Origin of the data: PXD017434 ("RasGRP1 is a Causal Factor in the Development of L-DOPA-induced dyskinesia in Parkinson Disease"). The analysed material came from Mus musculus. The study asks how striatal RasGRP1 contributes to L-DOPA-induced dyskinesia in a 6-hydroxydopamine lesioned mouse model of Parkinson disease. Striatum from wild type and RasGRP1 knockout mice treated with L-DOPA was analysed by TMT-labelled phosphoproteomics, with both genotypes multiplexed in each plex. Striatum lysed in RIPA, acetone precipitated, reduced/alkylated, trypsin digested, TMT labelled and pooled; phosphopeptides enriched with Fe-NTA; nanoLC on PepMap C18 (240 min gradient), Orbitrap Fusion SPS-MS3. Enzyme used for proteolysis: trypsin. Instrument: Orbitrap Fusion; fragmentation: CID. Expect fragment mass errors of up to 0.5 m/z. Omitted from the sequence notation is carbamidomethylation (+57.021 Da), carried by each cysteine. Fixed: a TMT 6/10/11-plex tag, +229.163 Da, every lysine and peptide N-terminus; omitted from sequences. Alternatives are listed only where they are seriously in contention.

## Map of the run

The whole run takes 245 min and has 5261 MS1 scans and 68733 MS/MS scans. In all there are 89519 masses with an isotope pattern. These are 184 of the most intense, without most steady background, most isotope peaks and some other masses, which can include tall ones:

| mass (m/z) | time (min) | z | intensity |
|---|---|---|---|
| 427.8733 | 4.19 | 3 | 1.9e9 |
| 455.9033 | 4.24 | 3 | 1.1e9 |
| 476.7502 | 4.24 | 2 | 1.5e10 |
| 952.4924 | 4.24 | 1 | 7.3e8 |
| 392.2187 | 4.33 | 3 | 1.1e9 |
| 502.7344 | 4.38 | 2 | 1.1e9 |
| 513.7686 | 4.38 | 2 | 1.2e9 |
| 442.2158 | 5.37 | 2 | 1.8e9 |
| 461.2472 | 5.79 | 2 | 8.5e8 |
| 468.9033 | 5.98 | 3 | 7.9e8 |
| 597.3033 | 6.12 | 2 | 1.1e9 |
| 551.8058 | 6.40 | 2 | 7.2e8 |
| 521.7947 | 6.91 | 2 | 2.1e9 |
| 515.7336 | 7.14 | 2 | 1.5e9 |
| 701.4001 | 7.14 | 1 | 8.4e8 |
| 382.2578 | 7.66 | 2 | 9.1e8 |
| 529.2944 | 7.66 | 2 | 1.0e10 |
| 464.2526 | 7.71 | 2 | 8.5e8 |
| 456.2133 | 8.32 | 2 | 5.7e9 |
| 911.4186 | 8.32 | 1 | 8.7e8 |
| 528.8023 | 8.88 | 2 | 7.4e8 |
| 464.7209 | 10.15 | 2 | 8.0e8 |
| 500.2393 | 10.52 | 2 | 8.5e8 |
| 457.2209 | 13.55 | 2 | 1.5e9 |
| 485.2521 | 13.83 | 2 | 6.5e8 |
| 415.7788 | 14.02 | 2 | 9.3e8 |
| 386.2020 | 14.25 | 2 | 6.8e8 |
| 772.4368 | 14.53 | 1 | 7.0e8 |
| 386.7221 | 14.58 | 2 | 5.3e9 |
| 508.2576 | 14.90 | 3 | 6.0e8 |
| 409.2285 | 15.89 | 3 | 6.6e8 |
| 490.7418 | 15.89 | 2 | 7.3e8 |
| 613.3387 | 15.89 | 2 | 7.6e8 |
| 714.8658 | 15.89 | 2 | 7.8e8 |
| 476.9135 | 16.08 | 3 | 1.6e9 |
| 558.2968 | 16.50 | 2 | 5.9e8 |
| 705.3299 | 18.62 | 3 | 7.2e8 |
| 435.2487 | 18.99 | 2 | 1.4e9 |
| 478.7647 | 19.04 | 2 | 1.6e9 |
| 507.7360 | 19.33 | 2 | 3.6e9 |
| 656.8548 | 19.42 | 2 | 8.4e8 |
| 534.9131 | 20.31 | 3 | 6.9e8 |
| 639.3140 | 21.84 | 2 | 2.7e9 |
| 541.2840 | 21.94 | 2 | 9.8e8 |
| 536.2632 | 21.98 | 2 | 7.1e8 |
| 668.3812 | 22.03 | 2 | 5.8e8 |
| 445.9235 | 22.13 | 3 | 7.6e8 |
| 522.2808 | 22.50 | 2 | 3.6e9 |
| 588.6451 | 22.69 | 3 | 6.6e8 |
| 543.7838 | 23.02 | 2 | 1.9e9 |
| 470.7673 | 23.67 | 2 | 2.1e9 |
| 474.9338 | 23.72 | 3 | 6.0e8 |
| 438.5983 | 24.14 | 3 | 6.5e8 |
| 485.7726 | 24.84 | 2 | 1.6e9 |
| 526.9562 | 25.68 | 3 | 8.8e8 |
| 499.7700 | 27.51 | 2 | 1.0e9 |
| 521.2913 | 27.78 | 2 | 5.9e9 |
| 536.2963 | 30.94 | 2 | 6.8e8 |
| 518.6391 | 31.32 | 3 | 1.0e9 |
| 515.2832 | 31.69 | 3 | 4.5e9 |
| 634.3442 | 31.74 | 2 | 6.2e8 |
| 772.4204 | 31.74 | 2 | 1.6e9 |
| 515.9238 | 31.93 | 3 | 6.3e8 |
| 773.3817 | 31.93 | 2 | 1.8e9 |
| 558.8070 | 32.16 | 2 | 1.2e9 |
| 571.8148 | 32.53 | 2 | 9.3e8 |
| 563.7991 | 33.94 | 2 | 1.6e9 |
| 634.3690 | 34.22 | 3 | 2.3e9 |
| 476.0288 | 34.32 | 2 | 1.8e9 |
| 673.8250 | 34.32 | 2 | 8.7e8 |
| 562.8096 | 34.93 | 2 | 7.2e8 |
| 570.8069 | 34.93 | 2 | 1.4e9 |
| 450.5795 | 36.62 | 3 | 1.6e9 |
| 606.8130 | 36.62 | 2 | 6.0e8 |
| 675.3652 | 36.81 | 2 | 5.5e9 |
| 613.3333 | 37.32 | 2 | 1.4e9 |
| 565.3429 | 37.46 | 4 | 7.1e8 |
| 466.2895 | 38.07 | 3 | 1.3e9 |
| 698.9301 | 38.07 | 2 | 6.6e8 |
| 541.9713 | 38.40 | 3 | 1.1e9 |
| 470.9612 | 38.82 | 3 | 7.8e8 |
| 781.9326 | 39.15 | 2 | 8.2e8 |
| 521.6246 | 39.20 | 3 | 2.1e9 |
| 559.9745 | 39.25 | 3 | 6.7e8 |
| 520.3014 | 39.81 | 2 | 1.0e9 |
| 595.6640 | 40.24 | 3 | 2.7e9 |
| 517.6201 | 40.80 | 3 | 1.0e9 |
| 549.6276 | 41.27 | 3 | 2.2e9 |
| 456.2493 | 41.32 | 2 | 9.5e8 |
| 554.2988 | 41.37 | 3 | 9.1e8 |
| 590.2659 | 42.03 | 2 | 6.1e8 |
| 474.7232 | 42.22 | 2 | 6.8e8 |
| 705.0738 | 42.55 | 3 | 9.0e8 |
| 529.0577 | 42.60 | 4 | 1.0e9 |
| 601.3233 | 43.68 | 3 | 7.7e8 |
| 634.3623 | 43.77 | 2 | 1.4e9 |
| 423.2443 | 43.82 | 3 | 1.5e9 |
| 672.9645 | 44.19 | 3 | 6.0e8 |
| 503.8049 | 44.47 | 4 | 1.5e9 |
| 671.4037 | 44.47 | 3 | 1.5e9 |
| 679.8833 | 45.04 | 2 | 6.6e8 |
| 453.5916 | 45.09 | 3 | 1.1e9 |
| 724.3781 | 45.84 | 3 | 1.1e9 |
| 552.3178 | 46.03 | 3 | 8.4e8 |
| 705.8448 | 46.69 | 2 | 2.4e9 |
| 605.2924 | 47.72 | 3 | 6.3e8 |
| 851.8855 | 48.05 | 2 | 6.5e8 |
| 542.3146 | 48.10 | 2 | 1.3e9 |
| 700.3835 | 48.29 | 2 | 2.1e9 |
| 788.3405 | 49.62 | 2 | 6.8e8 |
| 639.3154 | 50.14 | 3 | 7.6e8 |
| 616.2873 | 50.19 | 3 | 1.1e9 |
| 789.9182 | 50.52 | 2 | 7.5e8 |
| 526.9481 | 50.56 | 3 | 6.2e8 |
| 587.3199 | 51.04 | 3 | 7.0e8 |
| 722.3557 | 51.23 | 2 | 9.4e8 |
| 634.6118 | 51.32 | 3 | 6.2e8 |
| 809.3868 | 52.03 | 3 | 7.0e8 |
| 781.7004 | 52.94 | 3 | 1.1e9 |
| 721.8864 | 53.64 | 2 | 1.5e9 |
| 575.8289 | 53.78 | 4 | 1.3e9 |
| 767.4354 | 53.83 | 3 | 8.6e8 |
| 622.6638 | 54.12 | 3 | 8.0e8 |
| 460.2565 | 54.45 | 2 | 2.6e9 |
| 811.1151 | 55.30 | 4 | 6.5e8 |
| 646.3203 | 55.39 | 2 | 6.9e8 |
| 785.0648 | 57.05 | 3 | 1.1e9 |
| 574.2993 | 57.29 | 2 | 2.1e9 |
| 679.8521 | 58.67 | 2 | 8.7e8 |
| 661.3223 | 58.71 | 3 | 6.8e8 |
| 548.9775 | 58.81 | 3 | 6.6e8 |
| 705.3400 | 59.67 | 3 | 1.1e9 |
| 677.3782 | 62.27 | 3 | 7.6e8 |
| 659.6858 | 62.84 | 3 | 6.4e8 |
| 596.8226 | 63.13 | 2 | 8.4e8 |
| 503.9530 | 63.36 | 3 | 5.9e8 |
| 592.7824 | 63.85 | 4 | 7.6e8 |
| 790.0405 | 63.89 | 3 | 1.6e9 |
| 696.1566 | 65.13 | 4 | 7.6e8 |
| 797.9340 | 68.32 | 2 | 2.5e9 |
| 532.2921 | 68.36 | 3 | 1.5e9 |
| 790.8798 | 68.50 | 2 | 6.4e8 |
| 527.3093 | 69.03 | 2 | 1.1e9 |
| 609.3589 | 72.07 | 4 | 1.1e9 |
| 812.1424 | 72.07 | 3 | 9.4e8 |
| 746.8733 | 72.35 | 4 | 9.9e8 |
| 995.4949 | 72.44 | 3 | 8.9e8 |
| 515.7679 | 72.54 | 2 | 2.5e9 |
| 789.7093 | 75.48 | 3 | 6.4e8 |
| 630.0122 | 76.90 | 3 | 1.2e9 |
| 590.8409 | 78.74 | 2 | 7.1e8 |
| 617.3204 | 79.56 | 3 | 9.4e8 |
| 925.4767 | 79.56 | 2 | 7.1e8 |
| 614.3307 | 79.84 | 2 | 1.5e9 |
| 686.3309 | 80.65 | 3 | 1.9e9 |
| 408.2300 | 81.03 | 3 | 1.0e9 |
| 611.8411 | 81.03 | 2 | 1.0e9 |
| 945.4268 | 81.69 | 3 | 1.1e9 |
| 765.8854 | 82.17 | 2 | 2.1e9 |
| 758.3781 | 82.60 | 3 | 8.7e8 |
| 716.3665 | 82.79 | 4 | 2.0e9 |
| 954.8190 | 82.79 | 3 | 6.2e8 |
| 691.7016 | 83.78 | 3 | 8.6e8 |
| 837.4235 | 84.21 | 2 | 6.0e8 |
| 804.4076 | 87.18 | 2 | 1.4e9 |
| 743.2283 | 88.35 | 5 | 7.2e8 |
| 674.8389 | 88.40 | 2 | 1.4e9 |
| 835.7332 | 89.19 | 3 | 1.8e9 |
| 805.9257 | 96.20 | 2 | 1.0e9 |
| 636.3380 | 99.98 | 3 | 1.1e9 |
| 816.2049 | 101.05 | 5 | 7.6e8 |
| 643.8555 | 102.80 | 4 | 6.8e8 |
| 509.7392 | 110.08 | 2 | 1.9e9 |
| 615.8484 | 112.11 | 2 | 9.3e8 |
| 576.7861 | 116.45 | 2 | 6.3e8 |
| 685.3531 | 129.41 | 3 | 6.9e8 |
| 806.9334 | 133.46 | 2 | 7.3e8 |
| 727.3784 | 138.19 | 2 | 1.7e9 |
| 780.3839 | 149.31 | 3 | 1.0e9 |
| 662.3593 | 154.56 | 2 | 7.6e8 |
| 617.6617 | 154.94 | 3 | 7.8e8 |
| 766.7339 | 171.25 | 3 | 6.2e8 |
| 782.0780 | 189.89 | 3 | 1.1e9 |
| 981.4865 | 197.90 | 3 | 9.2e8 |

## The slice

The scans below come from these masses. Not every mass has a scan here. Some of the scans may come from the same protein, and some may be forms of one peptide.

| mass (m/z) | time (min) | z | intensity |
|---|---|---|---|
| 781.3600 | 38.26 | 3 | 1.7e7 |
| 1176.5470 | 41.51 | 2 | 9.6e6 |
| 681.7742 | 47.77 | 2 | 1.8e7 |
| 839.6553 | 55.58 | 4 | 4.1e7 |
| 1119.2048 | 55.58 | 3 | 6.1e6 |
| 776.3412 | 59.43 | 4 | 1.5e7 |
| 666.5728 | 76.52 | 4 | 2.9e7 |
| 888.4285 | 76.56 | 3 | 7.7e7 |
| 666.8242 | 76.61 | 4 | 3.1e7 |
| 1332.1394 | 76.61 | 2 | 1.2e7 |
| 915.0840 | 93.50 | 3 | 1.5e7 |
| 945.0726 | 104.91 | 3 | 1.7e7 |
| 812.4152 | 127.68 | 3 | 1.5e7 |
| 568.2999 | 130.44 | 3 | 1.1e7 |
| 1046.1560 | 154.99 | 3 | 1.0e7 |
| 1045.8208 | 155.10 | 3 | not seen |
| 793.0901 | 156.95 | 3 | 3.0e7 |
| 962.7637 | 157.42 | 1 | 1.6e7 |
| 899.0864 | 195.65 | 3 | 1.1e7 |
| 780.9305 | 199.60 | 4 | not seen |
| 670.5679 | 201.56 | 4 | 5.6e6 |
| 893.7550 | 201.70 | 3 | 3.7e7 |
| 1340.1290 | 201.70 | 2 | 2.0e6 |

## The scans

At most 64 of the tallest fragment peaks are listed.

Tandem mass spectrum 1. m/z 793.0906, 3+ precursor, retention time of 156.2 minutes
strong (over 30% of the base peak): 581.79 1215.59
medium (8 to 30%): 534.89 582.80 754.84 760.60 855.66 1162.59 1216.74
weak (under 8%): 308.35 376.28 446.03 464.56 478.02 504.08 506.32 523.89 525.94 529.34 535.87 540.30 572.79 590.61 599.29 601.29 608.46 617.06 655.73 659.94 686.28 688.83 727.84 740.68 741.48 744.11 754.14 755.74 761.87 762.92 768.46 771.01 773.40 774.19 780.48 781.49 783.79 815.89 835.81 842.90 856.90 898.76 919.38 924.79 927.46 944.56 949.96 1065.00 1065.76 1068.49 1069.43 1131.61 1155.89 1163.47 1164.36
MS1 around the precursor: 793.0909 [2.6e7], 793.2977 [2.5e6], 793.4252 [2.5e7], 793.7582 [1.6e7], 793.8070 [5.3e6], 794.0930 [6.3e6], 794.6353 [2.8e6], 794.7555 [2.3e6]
Interpreted peaks: nothing assigned
Ranking: unidentified

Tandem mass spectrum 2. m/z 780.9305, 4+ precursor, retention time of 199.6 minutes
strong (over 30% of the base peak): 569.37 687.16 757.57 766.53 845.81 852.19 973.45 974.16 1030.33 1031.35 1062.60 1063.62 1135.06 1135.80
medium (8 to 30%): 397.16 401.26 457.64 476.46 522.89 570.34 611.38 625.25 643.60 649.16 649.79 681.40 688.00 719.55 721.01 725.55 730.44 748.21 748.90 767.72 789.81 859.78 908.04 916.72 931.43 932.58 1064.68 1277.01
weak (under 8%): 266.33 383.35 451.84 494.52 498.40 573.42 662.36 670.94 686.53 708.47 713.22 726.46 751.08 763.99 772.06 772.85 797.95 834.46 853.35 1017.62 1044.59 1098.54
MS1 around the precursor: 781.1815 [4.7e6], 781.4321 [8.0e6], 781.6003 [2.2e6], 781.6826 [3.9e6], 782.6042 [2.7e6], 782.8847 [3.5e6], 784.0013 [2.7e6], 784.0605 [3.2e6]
Interpreted peaks: 401.26 = y4, 569.37 = y6 +PA, 852.19 = y9 +PSV, 1062.60 = y11 +PL, 859.78 = b12++, 973.45 = b14++ +LD, 1030.33 = b15++ +L, 1277.01 = b20++, 383.35 = y4-H2O, 1044.59 = y11-H2O, 931.43 = b4-NH3, 476.46 = b5-H3PO4++, 611.38 = b8-H3PO4++, 1135.06 = b17++ or b18-H3PO4++, 570.34 = y6 M+1, 853.35 = y9 M+1, 932.58 = b4-NH3 M+1
Ranking:
#1 KPS[Phospho]PTQAAETPALDLPLPSVPAPATL: 0.75
#2 KPSPT[Phospho]QAAETPALDLPLPSVPAPATL: 0.10
#3 KPSPTQAAET[Phospho]PALDLPLPSVPAPATL: 0.05
The doubt is over which residue is modified.

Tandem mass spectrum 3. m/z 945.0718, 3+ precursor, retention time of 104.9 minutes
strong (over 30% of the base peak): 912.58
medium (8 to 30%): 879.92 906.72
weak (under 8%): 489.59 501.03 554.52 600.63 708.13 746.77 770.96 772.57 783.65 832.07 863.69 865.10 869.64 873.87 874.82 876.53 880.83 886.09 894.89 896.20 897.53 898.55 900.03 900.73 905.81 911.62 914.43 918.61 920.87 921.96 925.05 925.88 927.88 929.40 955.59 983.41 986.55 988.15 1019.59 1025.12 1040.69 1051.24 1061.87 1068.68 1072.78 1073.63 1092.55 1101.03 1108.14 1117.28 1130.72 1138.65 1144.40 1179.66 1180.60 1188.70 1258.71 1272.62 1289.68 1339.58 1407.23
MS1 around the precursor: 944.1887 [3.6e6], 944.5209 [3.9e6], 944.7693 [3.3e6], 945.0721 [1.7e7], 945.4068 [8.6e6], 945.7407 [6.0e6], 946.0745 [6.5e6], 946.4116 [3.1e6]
Interpreted peaks: 600.63 = y6, 770.96 = y15++, 1025.12 = y19++, 912.58 = precursor-H3PO4+++
Ranking:
#1 S[Phospho]ASTES[Phospho]GFHNHTDTAEGDVLAAAR: 0.30
#2 SAS[Phospho]TES[Phospho]GFHNHTDTAEGDVLAAAR: 0.15
#3 S[Phospho]AS[Phospho]TESGFHNHTDTAEGDVLAAAR: 0.15
#4 SAST[Phospho]ES[Phospho]GFHNHTDTAEGDVLAAAR: 0.15
The doubt is over which residue is modified.

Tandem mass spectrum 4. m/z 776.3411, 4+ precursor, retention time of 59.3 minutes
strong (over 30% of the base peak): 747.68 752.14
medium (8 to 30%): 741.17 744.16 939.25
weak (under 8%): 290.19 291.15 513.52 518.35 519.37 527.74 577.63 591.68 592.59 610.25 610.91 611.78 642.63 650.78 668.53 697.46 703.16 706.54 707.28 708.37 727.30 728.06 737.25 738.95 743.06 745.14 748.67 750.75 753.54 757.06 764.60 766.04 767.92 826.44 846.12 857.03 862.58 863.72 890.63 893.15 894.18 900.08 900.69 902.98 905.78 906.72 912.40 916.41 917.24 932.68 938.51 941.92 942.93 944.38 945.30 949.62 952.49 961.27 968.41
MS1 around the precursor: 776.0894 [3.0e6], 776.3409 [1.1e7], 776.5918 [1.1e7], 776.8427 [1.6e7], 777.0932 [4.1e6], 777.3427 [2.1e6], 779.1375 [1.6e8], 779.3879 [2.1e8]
Interpreted peaks: 290.19 = y2 +DR, 744.16 = b6, 916.41 = b8 +GD, 747.68 = b17+++, 753.54 = y11-H3PO4++, 741.17 = b13-H2O++, 893.15 = b16-H3PO4++, 752.14 = precursor-H3PO4++++, 745.14 = b6 M+1, 917.24 = b8 M+1
Ranking:
#1 EGEAAGGDHETESTS[Phospho]DKETDIDDR: 0.35
#2 EGEAAGGDHETES[Phospho]TSDKETDIDDR: 0.30
#3 EGEAAGGDHETEST[Phospho]SDKETDIDDR: 0.15
#4 EGEAAGGDHETESTSDKET[Phospho]DIDDR: 0.10
The doubt is over which residue is modified.

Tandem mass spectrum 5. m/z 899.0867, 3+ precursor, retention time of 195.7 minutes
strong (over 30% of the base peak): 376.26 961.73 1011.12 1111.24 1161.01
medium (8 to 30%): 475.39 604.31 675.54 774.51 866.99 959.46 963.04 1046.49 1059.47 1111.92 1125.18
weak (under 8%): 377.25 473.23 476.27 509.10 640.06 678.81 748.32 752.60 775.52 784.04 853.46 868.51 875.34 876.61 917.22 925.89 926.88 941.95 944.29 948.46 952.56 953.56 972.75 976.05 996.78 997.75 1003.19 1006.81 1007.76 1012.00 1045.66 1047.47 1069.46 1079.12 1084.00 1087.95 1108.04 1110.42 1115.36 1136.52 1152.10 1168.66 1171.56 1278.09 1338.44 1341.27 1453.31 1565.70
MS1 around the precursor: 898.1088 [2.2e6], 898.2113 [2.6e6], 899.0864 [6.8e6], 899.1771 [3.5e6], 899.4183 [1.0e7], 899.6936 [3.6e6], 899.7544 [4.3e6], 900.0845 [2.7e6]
Interpreted peaks: 376.26 = y1 +K, 475.39 = y2 +V, 604.31 = y3 +E, 675.54 = y4 +A, 774.51 = y5 +V, 1565.70 = b10, 961.73 = b13++ +DQI, 1011.12 = b14++ +V, 1046.49 = b15++ +A, 853.46 = b5-H3PO4, 1110.42 = b7-H3PO4, 1111.92 = b17-H3PO4++, 1111.24 = b16++ or y17-H3PO4++, 476.27 = y2 M+1, 775.52 = y5 M+1
Ranking:
#1 M[Oxidation]DS[Phospho]YEQEEDIDQIVAEVK: 0.85
#2 M[Oxidation]DSY[Phospho]EQEEDIDQIVAEVK: 0.10
The doubt is over which residue is modified.

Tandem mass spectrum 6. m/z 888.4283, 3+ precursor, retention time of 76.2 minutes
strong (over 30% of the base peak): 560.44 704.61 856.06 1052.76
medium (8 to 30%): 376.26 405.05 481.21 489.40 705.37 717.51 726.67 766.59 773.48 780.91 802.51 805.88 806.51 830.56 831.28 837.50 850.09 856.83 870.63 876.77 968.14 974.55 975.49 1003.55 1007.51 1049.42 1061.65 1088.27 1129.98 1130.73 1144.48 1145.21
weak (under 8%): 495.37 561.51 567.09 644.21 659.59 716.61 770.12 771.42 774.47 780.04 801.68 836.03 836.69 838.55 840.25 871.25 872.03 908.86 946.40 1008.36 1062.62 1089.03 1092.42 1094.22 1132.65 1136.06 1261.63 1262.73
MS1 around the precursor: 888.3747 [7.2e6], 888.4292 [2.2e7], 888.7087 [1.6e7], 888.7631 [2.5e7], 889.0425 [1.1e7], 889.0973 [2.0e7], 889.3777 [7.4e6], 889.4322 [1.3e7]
Interpreted peaks: 376.26 = y1 +K, 489.40 = y2 +L, 560.44 = y3 +A, 659.59 = y4 +V, 716.61 = y5 +G, 773.48 = y6 +G, 830.56 = y7 +G, 1061.65 = y10 +SSG, 1132.65 = y11 +A, 567.09 = y11++, 1261.63 = y12 +E, 780.04 = y15++ +PEA, 481.21 = b2 +NH, 837.50 = b6, 766.59 = b12++, 1052.76 = b20++, 1088.27 = b21++ +A, 1144.48 = b22++ +L, 870.63 = y8-NH3, 1007.51 = b8-H3PO4, 717.51 = b12-H3PO4++, 840.25 = b15-H3PO4++, 974.55 = y9 or b18++, 856.06 = precursor-H3PO4+++, 561.51 = y3 M+1, 774.47 = y6 M+1, 1008.36 = b8-H3PO4 M+1, 1062.62 = y10 M+1, 1262.73 = y12 M+1
Ranking:
#1 NHPGSDTS[Phospho]PEAEASSGGGGVALK: 0.85
#2 NHPGSDT[Phospho]SPEAEASSGGGGVALK: 0.10
The doubt is over which residue is modified.

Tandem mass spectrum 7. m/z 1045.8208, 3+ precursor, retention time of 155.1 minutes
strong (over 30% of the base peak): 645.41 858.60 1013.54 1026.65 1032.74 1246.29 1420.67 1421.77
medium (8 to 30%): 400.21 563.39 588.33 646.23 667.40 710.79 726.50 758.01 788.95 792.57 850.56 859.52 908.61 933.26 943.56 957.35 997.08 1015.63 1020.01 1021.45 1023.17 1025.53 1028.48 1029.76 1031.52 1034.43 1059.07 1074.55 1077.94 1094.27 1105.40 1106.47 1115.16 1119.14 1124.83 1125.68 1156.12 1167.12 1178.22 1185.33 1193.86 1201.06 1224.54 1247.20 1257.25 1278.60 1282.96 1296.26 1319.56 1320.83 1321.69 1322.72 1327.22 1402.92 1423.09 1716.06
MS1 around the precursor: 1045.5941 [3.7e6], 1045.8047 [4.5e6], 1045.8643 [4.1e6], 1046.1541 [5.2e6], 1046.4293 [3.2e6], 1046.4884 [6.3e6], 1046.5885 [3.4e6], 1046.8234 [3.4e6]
Interpreted peaks: 400.21 = y3 +QPR, 563.39 = y4 +Y, 726.50 = y5 +Y, 858.60 = y15++, 943.56 = y17++ +AV, 1246.29 = y22++, 645.41 = b5, 1420.67 = b12, 1319.56 = b24-H3PO4++, 710.79 = b13-H3PO4++ or b12++, 1013.54 = precursor-H3PO4+++, 646.23 = b5 M+1, 1421.77 = b12 M+1
Ranking:
#1 AASSVPET[Phospho]PTAVPAASSSSWDTYYQPR: 0.80

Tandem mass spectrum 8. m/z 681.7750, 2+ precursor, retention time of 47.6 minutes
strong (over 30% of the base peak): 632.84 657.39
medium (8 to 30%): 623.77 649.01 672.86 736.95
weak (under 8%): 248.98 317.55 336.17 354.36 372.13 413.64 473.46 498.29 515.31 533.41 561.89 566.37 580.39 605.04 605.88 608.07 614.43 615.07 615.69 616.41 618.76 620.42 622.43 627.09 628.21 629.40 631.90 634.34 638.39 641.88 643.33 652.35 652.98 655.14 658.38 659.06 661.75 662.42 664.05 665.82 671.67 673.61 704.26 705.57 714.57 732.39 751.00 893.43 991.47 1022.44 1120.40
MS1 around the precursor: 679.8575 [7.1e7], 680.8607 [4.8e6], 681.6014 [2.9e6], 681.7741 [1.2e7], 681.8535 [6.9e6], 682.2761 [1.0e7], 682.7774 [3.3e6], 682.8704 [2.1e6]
Interpreted peaks: 372.13 = y3 +EHS, 732.39 = y7, 991.47 = b7, 1120.40 = b8 +E, 629.40 = b9++ +H, 533.41 = b3-H3PO4, 620.42 = b4-H3PO4, 893.43 = b7-H3PO4, 1022.44 = b8-H3PO4, 580.39 = b9-H3PO4++, 632.84 = precursor-H3PO4++, 672.86 = precursor-H2O++
Ranking:
#1 SFS[Phospho]SSADEHS: 0.30
#2 SFSSS[Phospho]ADEHS: 0.25
#3 S[Phospho]FSSSADEHS: 0.15
The doubt is over which residue is modified.

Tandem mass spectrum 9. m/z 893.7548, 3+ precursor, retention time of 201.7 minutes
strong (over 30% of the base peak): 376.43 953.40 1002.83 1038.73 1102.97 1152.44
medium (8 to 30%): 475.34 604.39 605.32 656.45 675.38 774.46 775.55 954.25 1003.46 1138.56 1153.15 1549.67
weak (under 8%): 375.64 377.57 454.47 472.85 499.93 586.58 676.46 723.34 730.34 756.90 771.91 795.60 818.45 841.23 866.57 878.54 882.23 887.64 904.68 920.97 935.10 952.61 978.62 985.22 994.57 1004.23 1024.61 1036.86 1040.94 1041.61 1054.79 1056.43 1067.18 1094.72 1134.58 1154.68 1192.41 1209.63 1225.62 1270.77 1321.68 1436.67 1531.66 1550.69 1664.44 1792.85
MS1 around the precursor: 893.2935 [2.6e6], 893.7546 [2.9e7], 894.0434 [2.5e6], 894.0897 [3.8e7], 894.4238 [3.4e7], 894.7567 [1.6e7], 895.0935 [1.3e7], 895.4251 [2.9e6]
Against scan 5, this peptide measures about 16.00 Da lighter. The peaks in common include that scan's y1, y2, y3, y4 and y5. Moved by the same mass, divided by the ion's charge: that scan's b10 to 1549.67, b13++ to 953.40, b14++ to 1002.83, b15++ to 1038.73.
Interpreted peaks: 376.43 = y1 +K, 475.34 = y2 +V, 604.39 = y3 +E, 675.38 = y4 +A, 774.46 = y5 +V, 887.64 = y6 +I, 1192.41 = b7, 1549.67 = b10 +EDI, 953.40 = b13++ +DQI, 1002.83 = b14++ +V, 1038.73 = b15++ +A, 1152.44 = b17++ +EV, 1531.66 = b10-H2O, 1102.97 = b16++ or y16++, 377.57 = y1 M+1, 605.32 = y3 M+1, 676.46 = y4 M+1, 1550.69 = b10 M+1
Ranking:
#1 MDSY[Phospho]EQEEDIDQIVAEVK: 0.60
#2 MDS[Phospho]YEQEEDIDQIVAEVK: 0.35
The doubt is over which residue is modified.

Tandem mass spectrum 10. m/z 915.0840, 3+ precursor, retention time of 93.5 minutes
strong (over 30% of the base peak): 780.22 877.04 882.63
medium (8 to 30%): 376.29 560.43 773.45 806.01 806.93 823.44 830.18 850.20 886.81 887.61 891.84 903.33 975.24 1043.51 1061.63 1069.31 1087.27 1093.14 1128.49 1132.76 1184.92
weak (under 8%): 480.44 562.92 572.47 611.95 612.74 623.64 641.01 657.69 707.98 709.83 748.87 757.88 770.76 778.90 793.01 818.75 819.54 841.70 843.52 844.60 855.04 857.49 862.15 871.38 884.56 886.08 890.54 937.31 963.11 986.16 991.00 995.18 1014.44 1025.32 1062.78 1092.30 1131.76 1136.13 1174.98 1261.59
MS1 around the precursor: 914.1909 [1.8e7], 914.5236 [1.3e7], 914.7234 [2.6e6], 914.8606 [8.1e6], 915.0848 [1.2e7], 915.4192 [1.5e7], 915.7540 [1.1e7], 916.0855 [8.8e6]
Against scan 6, the neutral mass is about 79.97 Da heavier. The peaks in common include scan 6's y1, y3, y6, y10, y11, y12 and y15++. Moved by the same mass, divided by the ion's charge: that scan's b22++ to 1184.92.
Interpreted peaks: 376.29 = y1 +K, 560.43 = y3 +AL, 773.45 = y6 +GGV, 1061.63 = y10, 1132.76 = y11 +A, 1261.59 = y12 +E, 780.22 = y15++ +PEA, 1014.44 = b18++, 1184.92 = b22++, 1087.27 = b8-H3PO4, 793.01 = b13-H3PO4++, 882.63 = precursor-H3PO4+++, 1062.78 = y10 M+1
Ranking:
#1 NHPGS[Phospho]DTS[Phospho]PEAEASSGGGGVALK: 0.60
#2 NHPGSDT[Phospho]S[Phospho]PEAEASSGGGGVALK: 0.20
#3 NHPGS[Phospho]DT[Phospho]SPEAEASSGGGGVALK: 0.15
The doubt is over which residue is modified.

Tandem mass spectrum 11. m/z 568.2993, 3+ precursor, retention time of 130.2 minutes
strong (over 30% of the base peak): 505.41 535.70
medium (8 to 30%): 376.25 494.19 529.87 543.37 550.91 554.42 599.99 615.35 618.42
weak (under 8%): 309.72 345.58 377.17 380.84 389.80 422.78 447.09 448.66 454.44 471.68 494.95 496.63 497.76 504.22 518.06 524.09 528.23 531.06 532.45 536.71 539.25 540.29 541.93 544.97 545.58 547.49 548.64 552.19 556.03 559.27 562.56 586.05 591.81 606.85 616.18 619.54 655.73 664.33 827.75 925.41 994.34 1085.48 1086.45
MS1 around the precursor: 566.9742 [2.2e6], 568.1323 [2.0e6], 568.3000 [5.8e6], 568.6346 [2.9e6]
Interpreted peaks: 376.25 = y1 +K, 505.41 = y2 +E, 618.42 = y3 +I, 309.72 = y3++, 389.80 = y4++ +C, 497.76 = y6++ +TN, 543.37 = b3 +LSL, 925.41 = b6 +S[Phospho]TN, 1085.48 = b7 +C, 599.99 = b8++ +I, 664.33 = b9++ +E, 494.19 = b7-H3PO4++, 550.91 = b8-H3PO4++, 615.35 = b9-H3PO4++, 535.70 = precursor-H3PO4+++, 562.56 = precursor-H2O+++, 377.17 = y1 M+1, 619.54 = y3 M+1, 1086.45 = b7 M+1
Ranking:
#1 LSLS[Phospho]TNCIEK: 0.50
#2 LS[Phospho]LSTNCIEK: 0.25
#3 LSLST[Phospho]NCIEK: 0.25
The doubt is over which residue is modified.

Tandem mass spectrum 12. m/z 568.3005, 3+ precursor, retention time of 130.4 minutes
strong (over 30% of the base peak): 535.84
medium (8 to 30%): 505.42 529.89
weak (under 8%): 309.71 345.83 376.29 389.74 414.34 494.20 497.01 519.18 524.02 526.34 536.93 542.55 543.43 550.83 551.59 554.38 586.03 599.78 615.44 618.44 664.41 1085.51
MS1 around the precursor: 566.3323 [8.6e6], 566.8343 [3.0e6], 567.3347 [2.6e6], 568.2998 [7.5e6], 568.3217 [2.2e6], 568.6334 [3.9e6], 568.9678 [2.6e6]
Interpreted peaks: 376.29 = y1 +K, 505.42 = y2 +E, 618.44 = y3 +I, 543.43 = b3 +LSL, 1085.51 = b7, 599.78 = b8++ +I, 664.41 = b9++ +E, 494.20 = b7-H3PO4++, 550.83 = b8-H3PO4++, 615.44 = b9-H3PO4++, 535.84 = precursor-H3PO4+++
Ranking:
#1 LSLS[Phospho]TNCIEK: 0.50
#2 LSLST[Phospho]NCIEK: 0.30
#3 LS[Phospho]LSTNCIEK: 0.15
The doubt is over which residue is modified.

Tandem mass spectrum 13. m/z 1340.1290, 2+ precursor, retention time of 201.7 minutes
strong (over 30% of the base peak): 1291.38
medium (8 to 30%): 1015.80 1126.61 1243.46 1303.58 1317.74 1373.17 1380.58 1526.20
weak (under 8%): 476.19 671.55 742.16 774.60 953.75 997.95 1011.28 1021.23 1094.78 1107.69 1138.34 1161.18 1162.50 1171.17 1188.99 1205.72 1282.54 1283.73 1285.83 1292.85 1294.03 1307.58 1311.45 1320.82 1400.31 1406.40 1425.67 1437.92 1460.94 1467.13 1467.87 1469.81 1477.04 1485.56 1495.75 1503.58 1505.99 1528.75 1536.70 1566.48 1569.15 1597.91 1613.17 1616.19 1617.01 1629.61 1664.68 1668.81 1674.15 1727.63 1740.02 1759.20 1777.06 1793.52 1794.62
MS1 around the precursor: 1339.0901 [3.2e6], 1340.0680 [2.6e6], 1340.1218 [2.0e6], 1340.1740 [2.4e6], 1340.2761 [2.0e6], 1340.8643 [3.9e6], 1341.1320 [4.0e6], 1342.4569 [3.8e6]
Interpreted peaks: 774.60 = y5, 1015.80 = y7 +QI, 1243.46 = y9 +ID, 476.19 = b2 +MD, 1664.68 = b11, 1469.81 = y11-H2O, 1303.58 = b8-H2O, 1566.48 = b11-H3PO4, 1291.38 = precursor-H3PO4++
Ranking:
#1 MDS[Phospho]YEQEEDIDQIVAEVK: 0.85

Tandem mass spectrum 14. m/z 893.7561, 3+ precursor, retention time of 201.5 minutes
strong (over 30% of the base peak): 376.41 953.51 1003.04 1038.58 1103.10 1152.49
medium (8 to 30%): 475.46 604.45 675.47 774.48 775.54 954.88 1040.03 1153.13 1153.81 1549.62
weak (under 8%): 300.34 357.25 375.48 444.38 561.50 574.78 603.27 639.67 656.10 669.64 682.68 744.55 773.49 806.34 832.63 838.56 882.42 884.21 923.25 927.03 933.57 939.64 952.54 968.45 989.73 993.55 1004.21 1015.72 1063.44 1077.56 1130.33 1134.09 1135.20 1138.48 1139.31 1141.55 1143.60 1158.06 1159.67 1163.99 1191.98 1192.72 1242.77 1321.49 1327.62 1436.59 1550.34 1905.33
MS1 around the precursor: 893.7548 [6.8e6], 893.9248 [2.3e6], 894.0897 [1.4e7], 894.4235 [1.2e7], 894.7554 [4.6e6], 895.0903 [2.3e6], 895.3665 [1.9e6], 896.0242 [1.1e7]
Relative to scan 5, this peptide measures about 15.99 Da lighter. Shared peaks include that scan's y1, y2, y3, y4 and y5. Moved by the same mass, divided by the ion's charge: that scan's b10 to 1549.62, b13++ to 953.51, b14++ to 1003.04, b15++ to 1038.58.
Interpreted peaks: 376.41 = y1 +K, 475.46 = y2 +V, 604.45 = y3 +E, 675.47 = y4 +A, 774.48 = y5 +V, 444.38 = y6++ +I, 1015.72 = y7 +Q, 744.55 = y11++, 806.34 = b4, 1063.44 = b6 +EQ, 1321.49 = b8 +EE, 1436.59 = b9 +D, 1549.62 = b10 +I, 953.51 = b13++ +DQI, 1003.04 = b14++ +V, 1038.58 = b15++ +A, 1152.49 = b17++ +EV, 1143.60 = b17-H2O++
Ranking:
#1 MDSY[Phospho]EQEEDIDQIVAEVK: 0.90
#2 MDS[Phospho]YEQEEDIDQIVAEVK: 0.10
The doubt is over which residue is modified.

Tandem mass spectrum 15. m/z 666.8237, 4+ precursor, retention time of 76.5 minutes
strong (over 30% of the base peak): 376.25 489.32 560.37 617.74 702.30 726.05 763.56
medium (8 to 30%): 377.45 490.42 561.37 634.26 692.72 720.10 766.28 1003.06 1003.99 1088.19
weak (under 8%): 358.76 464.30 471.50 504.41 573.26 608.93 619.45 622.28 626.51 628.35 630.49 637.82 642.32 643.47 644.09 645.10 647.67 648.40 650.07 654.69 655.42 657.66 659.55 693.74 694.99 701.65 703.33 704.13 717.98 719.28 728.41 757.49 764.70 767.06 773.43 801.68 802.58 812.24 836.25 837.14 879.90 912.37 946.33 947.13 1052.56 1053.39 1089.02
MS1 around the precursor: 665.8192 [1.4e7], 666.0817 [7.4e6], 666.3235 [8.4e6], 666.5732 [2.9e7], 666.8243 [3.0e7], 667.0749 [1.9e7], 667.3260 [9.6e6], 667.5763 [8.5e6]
Interpreted peaks: 376.25 = y1 +K, 489.32 = y2 +L, 560.37 = y3 +A, 659.55 = y4 +V, 773.43 = y6 +GG, 766.28 = b12++, 1003.06 = b19++, 1052.56 = b20++ +V, 1088.19 = b21++ +A, 504.41 = b8-H3PO4++, 617.74 = b10-H3PO4++, 692.72 = b11-H2O++, 490.42 = y2 M+1, 561.37 = y3 M+1
Ranking:
#1 NHPGSDTS[Phospho]PEAEASSGGGGVALK picked at isotope +1: 0.70
#2 NHPGSDT[Phospho]SPEAEASSGGGGVALK picked at isotope +1: 0.10
#3 NHPGSDTSPEAEASS[Phospho]GGGGVALK picked at isotope +1: 0.05
#4 NHPGSDTSPEAEAS[Phospho]SGGGGVALK picked at isotope +1: 0.05
The doubt is over which residue is modified.

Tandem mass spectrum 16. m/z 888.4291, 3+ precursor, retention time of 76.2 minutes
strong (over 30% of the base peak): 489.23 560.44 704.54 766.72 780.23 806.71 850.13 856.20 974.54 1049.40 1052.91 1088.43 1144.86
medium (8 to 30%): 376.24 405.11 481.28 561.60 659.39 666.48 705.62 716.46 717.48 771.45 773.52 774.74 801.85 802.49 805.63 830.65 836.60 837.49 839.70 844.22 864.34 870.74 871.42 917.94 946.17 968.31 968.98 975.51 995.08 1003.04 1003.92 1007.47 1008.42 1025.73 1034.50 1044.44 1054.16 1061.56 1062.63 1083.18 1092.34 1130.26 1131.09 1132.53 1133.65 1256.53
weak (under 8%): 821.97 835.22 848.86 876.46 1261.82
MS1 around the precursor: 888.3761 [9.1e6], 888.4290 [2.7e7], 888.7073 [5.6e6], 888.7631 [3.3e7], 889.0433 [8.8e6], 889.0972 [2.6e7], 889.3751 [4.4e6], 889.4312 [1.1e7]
The same precursor as scan 6 and at about the same time. The peaks in common include that scan's y4, y5, y6, y7, y10, y11, y12 and y15++.
Interpreted peaks: 376.24 = y1 +K, 489.23 = y2 +L, 560.44 = y3 +A, 659.39 = y4 +V, 716.46 = y5 +G, 773.52 = y6 +G, 830.65 = y7 +G, 974.54 = y9 +SG, 1061.56 = y10 +S, 1132.53 = y11 +A, 1261.82 = y12 +E, 780.23 = y15++ +PEA, 481.28 = b2 +NH, 666.48 = b10++, 766.72 = b12++ +AE, 801.85 = b13++ +A, 946.17 = b17++, 1003.04 = b19++ +GG, 1052.91 = b20++ +V, 1144.86 = b22++ +AL, 1007.47 = b8-H3PO4, 1088.43 = b21++ or b8-NH3, 856.20 = precursor-H3PO4+++, 561.60 = y3 M+1, 975.51 = y9 M+1, 1008.42 = b8-H3PO4 M+1, 1062.63 = y10 M+1
Ranking:
#1 NHPGSDTS[Phospho]PEAEASSGGGGVALK: 0.80
#2 NHPGSDT[Phospho]SPEAEASSGGGGVALK: 0.10
#3 NHPGS[Phospho]DTSPEAEASSGGGGVALK: 0.05
The doubt is over which residue is modified.

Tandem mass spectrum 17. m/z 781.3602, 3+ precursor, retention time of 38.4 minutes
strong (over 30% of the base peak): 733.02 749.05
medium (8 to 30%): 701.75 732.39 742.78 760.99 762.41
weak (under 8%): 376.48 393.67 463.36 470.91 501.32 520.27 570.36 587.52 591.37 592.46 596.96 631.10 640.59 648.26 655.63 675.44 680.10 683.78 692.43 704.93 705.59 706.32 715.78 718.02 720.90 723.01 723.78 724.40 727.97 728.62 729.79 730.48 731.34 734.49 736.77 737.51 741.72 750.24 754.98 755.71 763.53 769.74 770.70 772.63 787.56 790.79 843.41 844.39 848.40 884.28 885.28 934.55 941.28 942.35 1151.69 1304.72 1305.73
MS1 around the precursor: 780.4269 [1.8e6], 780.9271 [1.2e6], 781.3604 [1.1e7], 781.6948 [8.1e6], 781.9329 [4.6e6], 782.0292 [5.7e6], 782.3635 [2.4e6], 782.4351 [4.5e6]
Interpreted peaks: 463.36 = y2 +SK, 762.41 = y6, 934.55 = y8 +GD, 701.75 = y13++, 729.79 = y14++ +G, 501.32 = b2 +RD, 884.28 = b5 +S[Phospho]SE, 941.28 = b6 +G, 704.93 = b11++, 733.02 = b12++ +G, 692.43 = y13-H2O++, 570.36 = b3-H3PO4, 655.63 = b11-H3PO4++, 724.40 = b12-H2O++, 741.72 = b13-H3PO4++, 749.05 = precursor-H3PO4+++, 763.53 = y6 M+1, 885.28 = b5 M+1, 942.35 = b6 M+1
Ranking:
#1 RDS[Phospho]SEGPPGSEGDGGGQSK: 0.60
#2 RDSS[Phospho]EGPPGSEGDGGGQSK: 0.30
#3 RDSSEGPPGS[Phospho]EGDGGGQSK: 0.10
The doubt is over which residue is modified.

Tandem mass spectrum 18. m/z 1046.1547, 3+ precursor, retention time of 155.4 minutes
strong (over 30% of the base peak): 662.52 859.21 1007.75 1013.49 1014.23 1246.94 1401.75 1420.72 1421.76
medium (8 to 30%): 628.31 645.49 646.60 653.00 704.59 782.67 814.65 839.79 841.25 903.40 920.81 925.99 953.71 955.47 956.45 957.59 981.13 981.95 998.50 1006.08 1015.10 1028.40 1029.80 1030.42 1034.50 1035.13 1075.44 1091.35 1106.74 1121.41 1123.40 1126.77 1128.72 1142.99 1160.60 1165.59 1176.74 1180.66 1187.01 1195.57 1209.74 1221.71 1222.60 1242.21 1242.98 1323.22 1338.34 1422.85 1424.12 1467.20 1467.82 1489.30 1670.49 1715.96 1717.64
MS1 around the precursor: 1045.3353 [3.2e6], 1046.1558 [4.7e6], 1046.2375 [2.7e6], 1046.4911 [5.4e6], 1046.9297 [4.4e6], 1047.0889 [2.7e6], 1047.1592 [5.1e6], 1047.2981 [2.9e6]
Interpreted peaks: 1128.72 = y8, 1715.96 = y15, 645.49 = b5, 1420.72 = b12, 1246.94 = y23-H3PO4++, 1013.49 = precursor-H3PO4+++, 1421.76 = b12 M+1
Ranking:
#1 AASSVPET[Phospho]PTAVPAASSSSWDTYYQPR picked at isotope +1: 0.30

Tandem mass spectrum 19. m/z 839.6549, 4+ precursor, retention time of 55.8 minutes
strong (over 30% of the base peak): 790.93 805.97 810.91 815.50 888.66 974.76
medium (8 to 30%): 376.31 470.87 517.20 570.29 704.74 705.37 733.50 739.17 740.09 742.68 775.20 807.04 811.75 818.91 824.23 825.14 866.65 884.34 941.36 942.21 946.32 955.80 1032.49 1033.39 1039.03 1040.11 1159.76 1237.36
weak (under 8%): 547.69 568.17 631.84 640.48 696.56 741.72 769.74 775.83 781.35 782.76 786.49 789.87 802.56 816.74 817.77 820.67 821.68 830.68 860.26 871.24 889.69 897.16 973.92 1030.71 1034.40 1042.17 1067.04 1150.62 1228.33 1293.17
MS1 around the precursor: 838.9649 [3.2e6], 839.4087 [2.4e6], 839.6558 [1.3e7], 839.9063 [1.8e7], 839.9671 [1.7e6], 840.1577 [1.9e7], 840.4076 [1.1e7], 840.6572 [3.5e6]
Interpreted peaks: 376.31 = y1 +K, 1032.49 = y9, 739.17 = y11++ +SK, 888.66 = y15++, 974.76 = y17++ +GD, 1039.03 = y18++ +E, 1159.76 = y21++ +PGS, 805.97 = y22+++ +P, 884.34 = b5, 941.36 = b6 +G, 704.74 = b11++, 733.50 = b12++ +G, 790.93 = b13++ +D, 955.80 = b26+++, 1150.62 = y21-H2O++, 570.29 = b3-H3PO4, 786.49 = b5-H3PO4, 470.87 = b7-H3PO4++, 547.69 = b9-H3PO4++, 741.72 = b13-H3PO4++, 815.50 = precursor-H3PO4++++, 1033.39 = y9 M+1
Ranking:
#1 RDS[Phospho]SEGPPGSEGDGGGQSKPSSGGGVDK: 0.65
#2 RDSS[Phospho]EGPPGSEGDGGGQSKPSSGGGVDK: 0.30
The doubt is over which residue is modified.

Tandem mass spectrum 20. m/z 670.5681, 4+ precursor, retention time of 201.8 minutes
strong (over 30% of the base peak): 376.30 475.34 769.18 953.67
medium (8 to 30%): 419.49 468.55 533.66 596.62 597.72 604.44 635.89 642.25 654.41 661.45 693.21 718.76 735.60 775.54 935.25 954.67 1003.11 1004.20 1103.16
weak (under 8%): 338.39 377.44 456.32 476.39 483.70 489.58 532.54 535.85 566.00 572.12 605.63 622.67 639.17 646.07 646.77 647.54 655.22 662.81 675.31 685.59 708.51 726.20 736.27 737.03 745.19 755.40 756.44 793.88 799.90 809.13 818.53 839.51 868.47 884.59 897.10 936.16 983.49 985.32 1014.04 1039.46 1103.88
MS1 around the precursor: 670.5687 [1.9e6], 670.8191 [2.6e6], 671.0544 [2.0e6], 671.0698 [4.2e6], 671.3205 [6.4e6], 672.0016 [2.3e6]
Same neutral mass as scan 14, at another charge and at about the same time. Recurring here: that scan's b13++, b14++, y1, y2 and y3.
Interpreted peaks: 376.30 = y1 +K, 475.34 = y2 +V, 604.44 = y3 +E, 809.13 = y12++, 935.25 = b5, 661.45 = b8++ +QEE, 718.76 = b9++ +D, 775.54 = b10++ +I, 953.67 = b13++ +DQI, 1003.11 = b14++ +V, 1103.16 = b16++ +AE, 735.60 = y11-H2O++, 377.44 = y1 M+1, 605.63 = y3 M+1, 936.16 = b5 M+1
Ranking:
#1 MDSY[Phospho]EQEEDIDQIVAEVK: 0.50
#2 MDS[Phospho]YEQEEDIDQIVAEVK: 0.45
The doubt is over which residue is modified.

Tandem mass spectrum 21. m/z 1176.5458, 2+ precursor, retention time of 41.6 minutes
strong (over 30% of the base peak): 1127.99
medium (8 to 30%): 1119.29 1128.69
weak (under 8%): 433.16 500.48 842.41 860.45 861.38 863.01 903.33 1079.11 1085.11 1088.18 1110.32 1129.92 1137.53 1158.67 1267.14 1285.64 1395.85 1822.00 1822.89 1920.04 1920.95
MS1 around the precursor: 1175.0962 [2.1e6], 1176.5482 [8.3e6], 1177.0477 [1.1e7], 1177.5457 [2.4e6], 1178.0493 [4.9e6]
Interpreted peaks: 433.16 = y2 +GK, 860.45 = y6, 842.41 = y6-H2O, 1137.53 = y9-H3PO4, 1822.00 = b15-H3PO4, 1127.99 = precursor-H3PO4++
Ranking:
#1 SNSQENVEAS[Phospho]HPSQDGK: 0.35
#2 S[Phospho]NSQENVEASHPSQDGK: 0.25
#3 SNS[Phospho]QENVEASHPSQDGK: 0.20
#4 SNSQENVEASHPS[Phospho]QDGK: 0.10
The doubt is over which residue is modified.

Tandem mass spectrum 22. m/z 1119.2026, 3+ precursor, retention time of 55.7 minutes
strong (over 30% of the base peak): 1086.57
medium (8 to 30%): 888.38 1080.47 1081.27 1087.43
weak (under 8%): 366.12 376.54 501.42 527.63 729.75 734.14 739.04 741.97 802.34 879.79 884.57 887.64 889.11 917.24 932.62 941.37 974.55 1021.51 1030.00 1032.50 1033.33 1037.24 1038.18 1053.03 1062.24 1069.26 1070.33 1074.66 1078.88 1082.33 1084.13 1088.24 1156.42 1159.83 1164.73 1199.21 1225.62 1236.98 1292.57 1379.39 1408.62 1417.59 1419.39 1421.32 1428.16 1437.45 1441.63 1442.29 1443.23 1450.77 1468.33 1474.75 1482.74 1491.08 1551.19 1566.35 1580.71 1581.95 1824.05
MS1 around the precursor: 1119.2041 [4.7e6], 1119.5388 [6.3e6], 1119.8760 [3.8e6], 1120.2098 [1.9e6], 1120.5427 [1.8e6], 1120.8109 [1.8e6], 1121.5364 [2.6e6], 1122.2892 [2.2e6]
Interpreted peaks: 1032.50 = y9, 739.04 = y11++ +SK, 888.38 = y15++, 974.55 = y17++ +GD, 1159.83 = y21++, 1428.16 = y26++, 501.42 = b2 +RD, 884.57 = b5 +S[Phospho]SE, 941.37 = b6 +G, 1408.62 = b11, 1580.71 = b13 +GD, 1379.39 = y26-H3PO4++, 1021.51 = b7-NH3, 1482.74 = b13-H3PO4, 741.97 = b13-H3PO4++, 1441.63 = b27-H3PO4++, 1086.57 = precursor-H3PO4+++
Ranking:
#1 RDS[Phospho]SEGPPGSEGDGGGQSKPSSGGGVDK: 0.50
#2 RDSS[Phospho]EGPPGSEGDGGGQSKPSSGGGVDK: 0.35
The doubt is over which residue is modified.

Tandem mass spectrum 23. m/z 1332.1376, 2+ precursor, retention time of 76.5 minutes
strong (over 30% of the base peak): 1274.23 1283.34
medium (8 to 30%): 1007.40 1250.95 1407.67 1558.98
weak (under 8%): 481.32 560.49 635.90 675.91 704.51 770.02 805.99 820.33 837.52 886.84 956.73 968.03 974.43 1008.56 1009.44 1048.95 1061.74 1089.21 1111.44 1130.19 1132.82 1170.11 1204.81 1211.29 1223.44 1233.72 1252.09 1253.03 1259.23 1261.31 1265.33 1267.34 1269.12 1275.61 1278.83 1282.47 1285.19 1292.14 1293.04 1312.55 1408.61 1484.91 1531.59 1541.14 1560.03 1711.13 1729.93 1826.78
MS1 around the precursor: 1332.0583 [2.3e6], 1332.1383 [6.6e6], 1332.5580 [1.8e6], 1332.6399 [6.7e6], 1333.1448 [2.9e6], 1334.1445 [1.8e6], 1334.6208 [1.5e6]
The same neutral mass as scan 6, in a different charge state and at about the same time. Shared peaks include scan 6's b2, b6 and y11.
Interpreted peaks: 1132.82 = y11, 1558.98 = y15, 1826.78 = y17 +TS[Phospho], 481.32 = b2 +NH, 837.52 = b6, 1007.40 = b8-H3PO4, 1233.72 = b10-H3PO4, 1283.34 = precursor-H3PO4++, 1008.56 = b8-H3PO4 M+1, 1560.03 = y15 M+1
Ranking:
#1 NHPGSDTS[Phospho]PEAEASSGGGGVALK: 0.85
#2 NHPGSDT[Phospho]SPEAEASSGGGGVALK: 0.05
The doubt is over which residue is modified.

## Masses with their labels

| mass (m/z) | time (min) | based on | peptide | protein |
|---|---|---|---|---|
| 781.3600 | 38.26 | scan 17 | RDS[Phospho]SEGPPGSEGDGGGQSK (site uncertain) | Snrk |
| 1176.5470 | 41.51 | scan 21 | SNSQENVEAS[Phospho]HPSQDGK (site uncertain) | Apba1 |
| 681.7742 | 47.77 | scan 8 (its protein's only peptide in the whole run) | SFS[Phospho]SSADEHS (only a guess) | Sgtb, if the peptide is right (rests on one peptide) |
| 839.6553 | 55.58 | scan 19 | RDS[Phospho]SEGPPGSEGDGGGQSKPSSGGGVDK (site uncertain) | Snrk |
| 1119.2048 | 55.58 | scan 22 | RDS[Phospho]SEGPPGSEGDGGGQSKPSSGGGVDK (site uncertain) | Snrk |
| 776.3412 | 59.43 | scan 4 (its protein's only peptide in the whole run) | EGEAAGGDHETESTS[Phospho]DKETDIDDR (site uncertain) | Cds1 (rests on one peptide) |
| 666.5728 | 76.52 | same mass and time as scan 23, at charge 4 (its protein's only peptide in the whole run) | NHPGSDTS[Phospho]PEAEASSGGGGVALK (site uncertain) | Slc7a8 (rests on one peptide) |
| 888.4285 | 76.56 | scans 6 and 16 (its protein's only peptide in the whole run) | NHPGSDTS[Phospho]PEAEASSGGGGVALK (site uncertain) | Slc7a8 (rests on one peptide) |
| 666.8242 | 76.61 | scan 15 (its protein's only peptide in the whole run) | NHPGSDTS[Phospho]PEAEASSGGGGVALK picked at isotope +1 (site uncertain) | Slc7a8 (rests on one peptide) |
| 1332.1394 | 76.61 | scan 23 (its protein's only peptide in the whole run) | NHPGSDTS[Phospho]PEAEASSGGGGVALK (site uncertain) | Slc7a8 (rests on one peptide) |
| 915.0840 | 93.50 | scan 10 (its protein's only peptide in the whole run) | NHPGS[Phospho]DTS[Phospho]PEAEASSGGGGVALK (site uncertain) | Slc7a8 (rests on one peptide) |
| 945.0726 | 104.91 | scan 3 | S[Phospho]ASTES[Phospho]GFHNHTDTAEGDVLAAAR (only a guess) | Apba1, if the peptide is right |
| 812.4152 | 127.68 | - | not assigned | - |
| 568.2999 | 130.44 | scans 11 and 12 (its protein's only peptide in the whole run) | LSLS[Phospho]TNCIEK (site uncertain) | Dnal1 (rests on one peptide) |
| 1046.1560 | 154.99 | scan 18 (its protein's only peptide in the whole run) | AASSVPET[Phospho]PTAVPAASSSSWDTYYQPR picked at isotope +1 (only a guess) | Abhd16a, if the peptide is right (rests on one peptide) |
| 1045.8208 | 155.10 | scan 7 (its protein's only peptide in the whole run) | AASSVPET[Phospho]PTAVPAASSSSWDTYYQPR (uncertain) | Abhd16a, if the peptide is right (rests on one peptide) |
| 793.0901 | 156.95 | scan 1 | not assigned | - |
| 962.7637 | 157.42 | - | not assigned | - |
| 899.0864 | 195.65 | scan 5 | M[Oxidation]DS[Phospho]YEQEEDIDQIVAEVK (site uncertain) | Apba1 |
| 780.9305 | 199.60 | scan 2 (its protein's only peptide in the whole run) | KPS[Phospho]PTQAAETPALDLPLPSVPAPATL (site uncertain) | Nelfb (rests on one peptide) |
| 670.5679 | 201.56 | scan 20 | MDSY[Phospho]EQEEDIDQIVAEVK (site uncertain) | Apba1 |
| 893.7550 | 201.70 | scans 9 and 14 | MDSY[Phospho]EQEEDIDQIVAEVK (site uncertain) | Apba1 |
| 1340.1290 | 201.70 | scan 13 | MDS[Phospho]YEQEEDIDQIVAEVK | Apba1 |

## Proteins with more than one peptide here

- Scans 5, 9, 13, 14, 20 and 21: 2 peptides of Amyloid-beta A4 precursor protein-binding family A member 1 (Apba1, B2RUJ5). These scans cover residues 265-282 and 571-587 of its 842 residues. Scan 3 may belong here too.
- Scans 17, 19 and 22: 2 peptides of SNF-related serine/threonine-protein kinase (Snrk, Q8VDU5). These scans cover residues 567-594 of its 748 residues.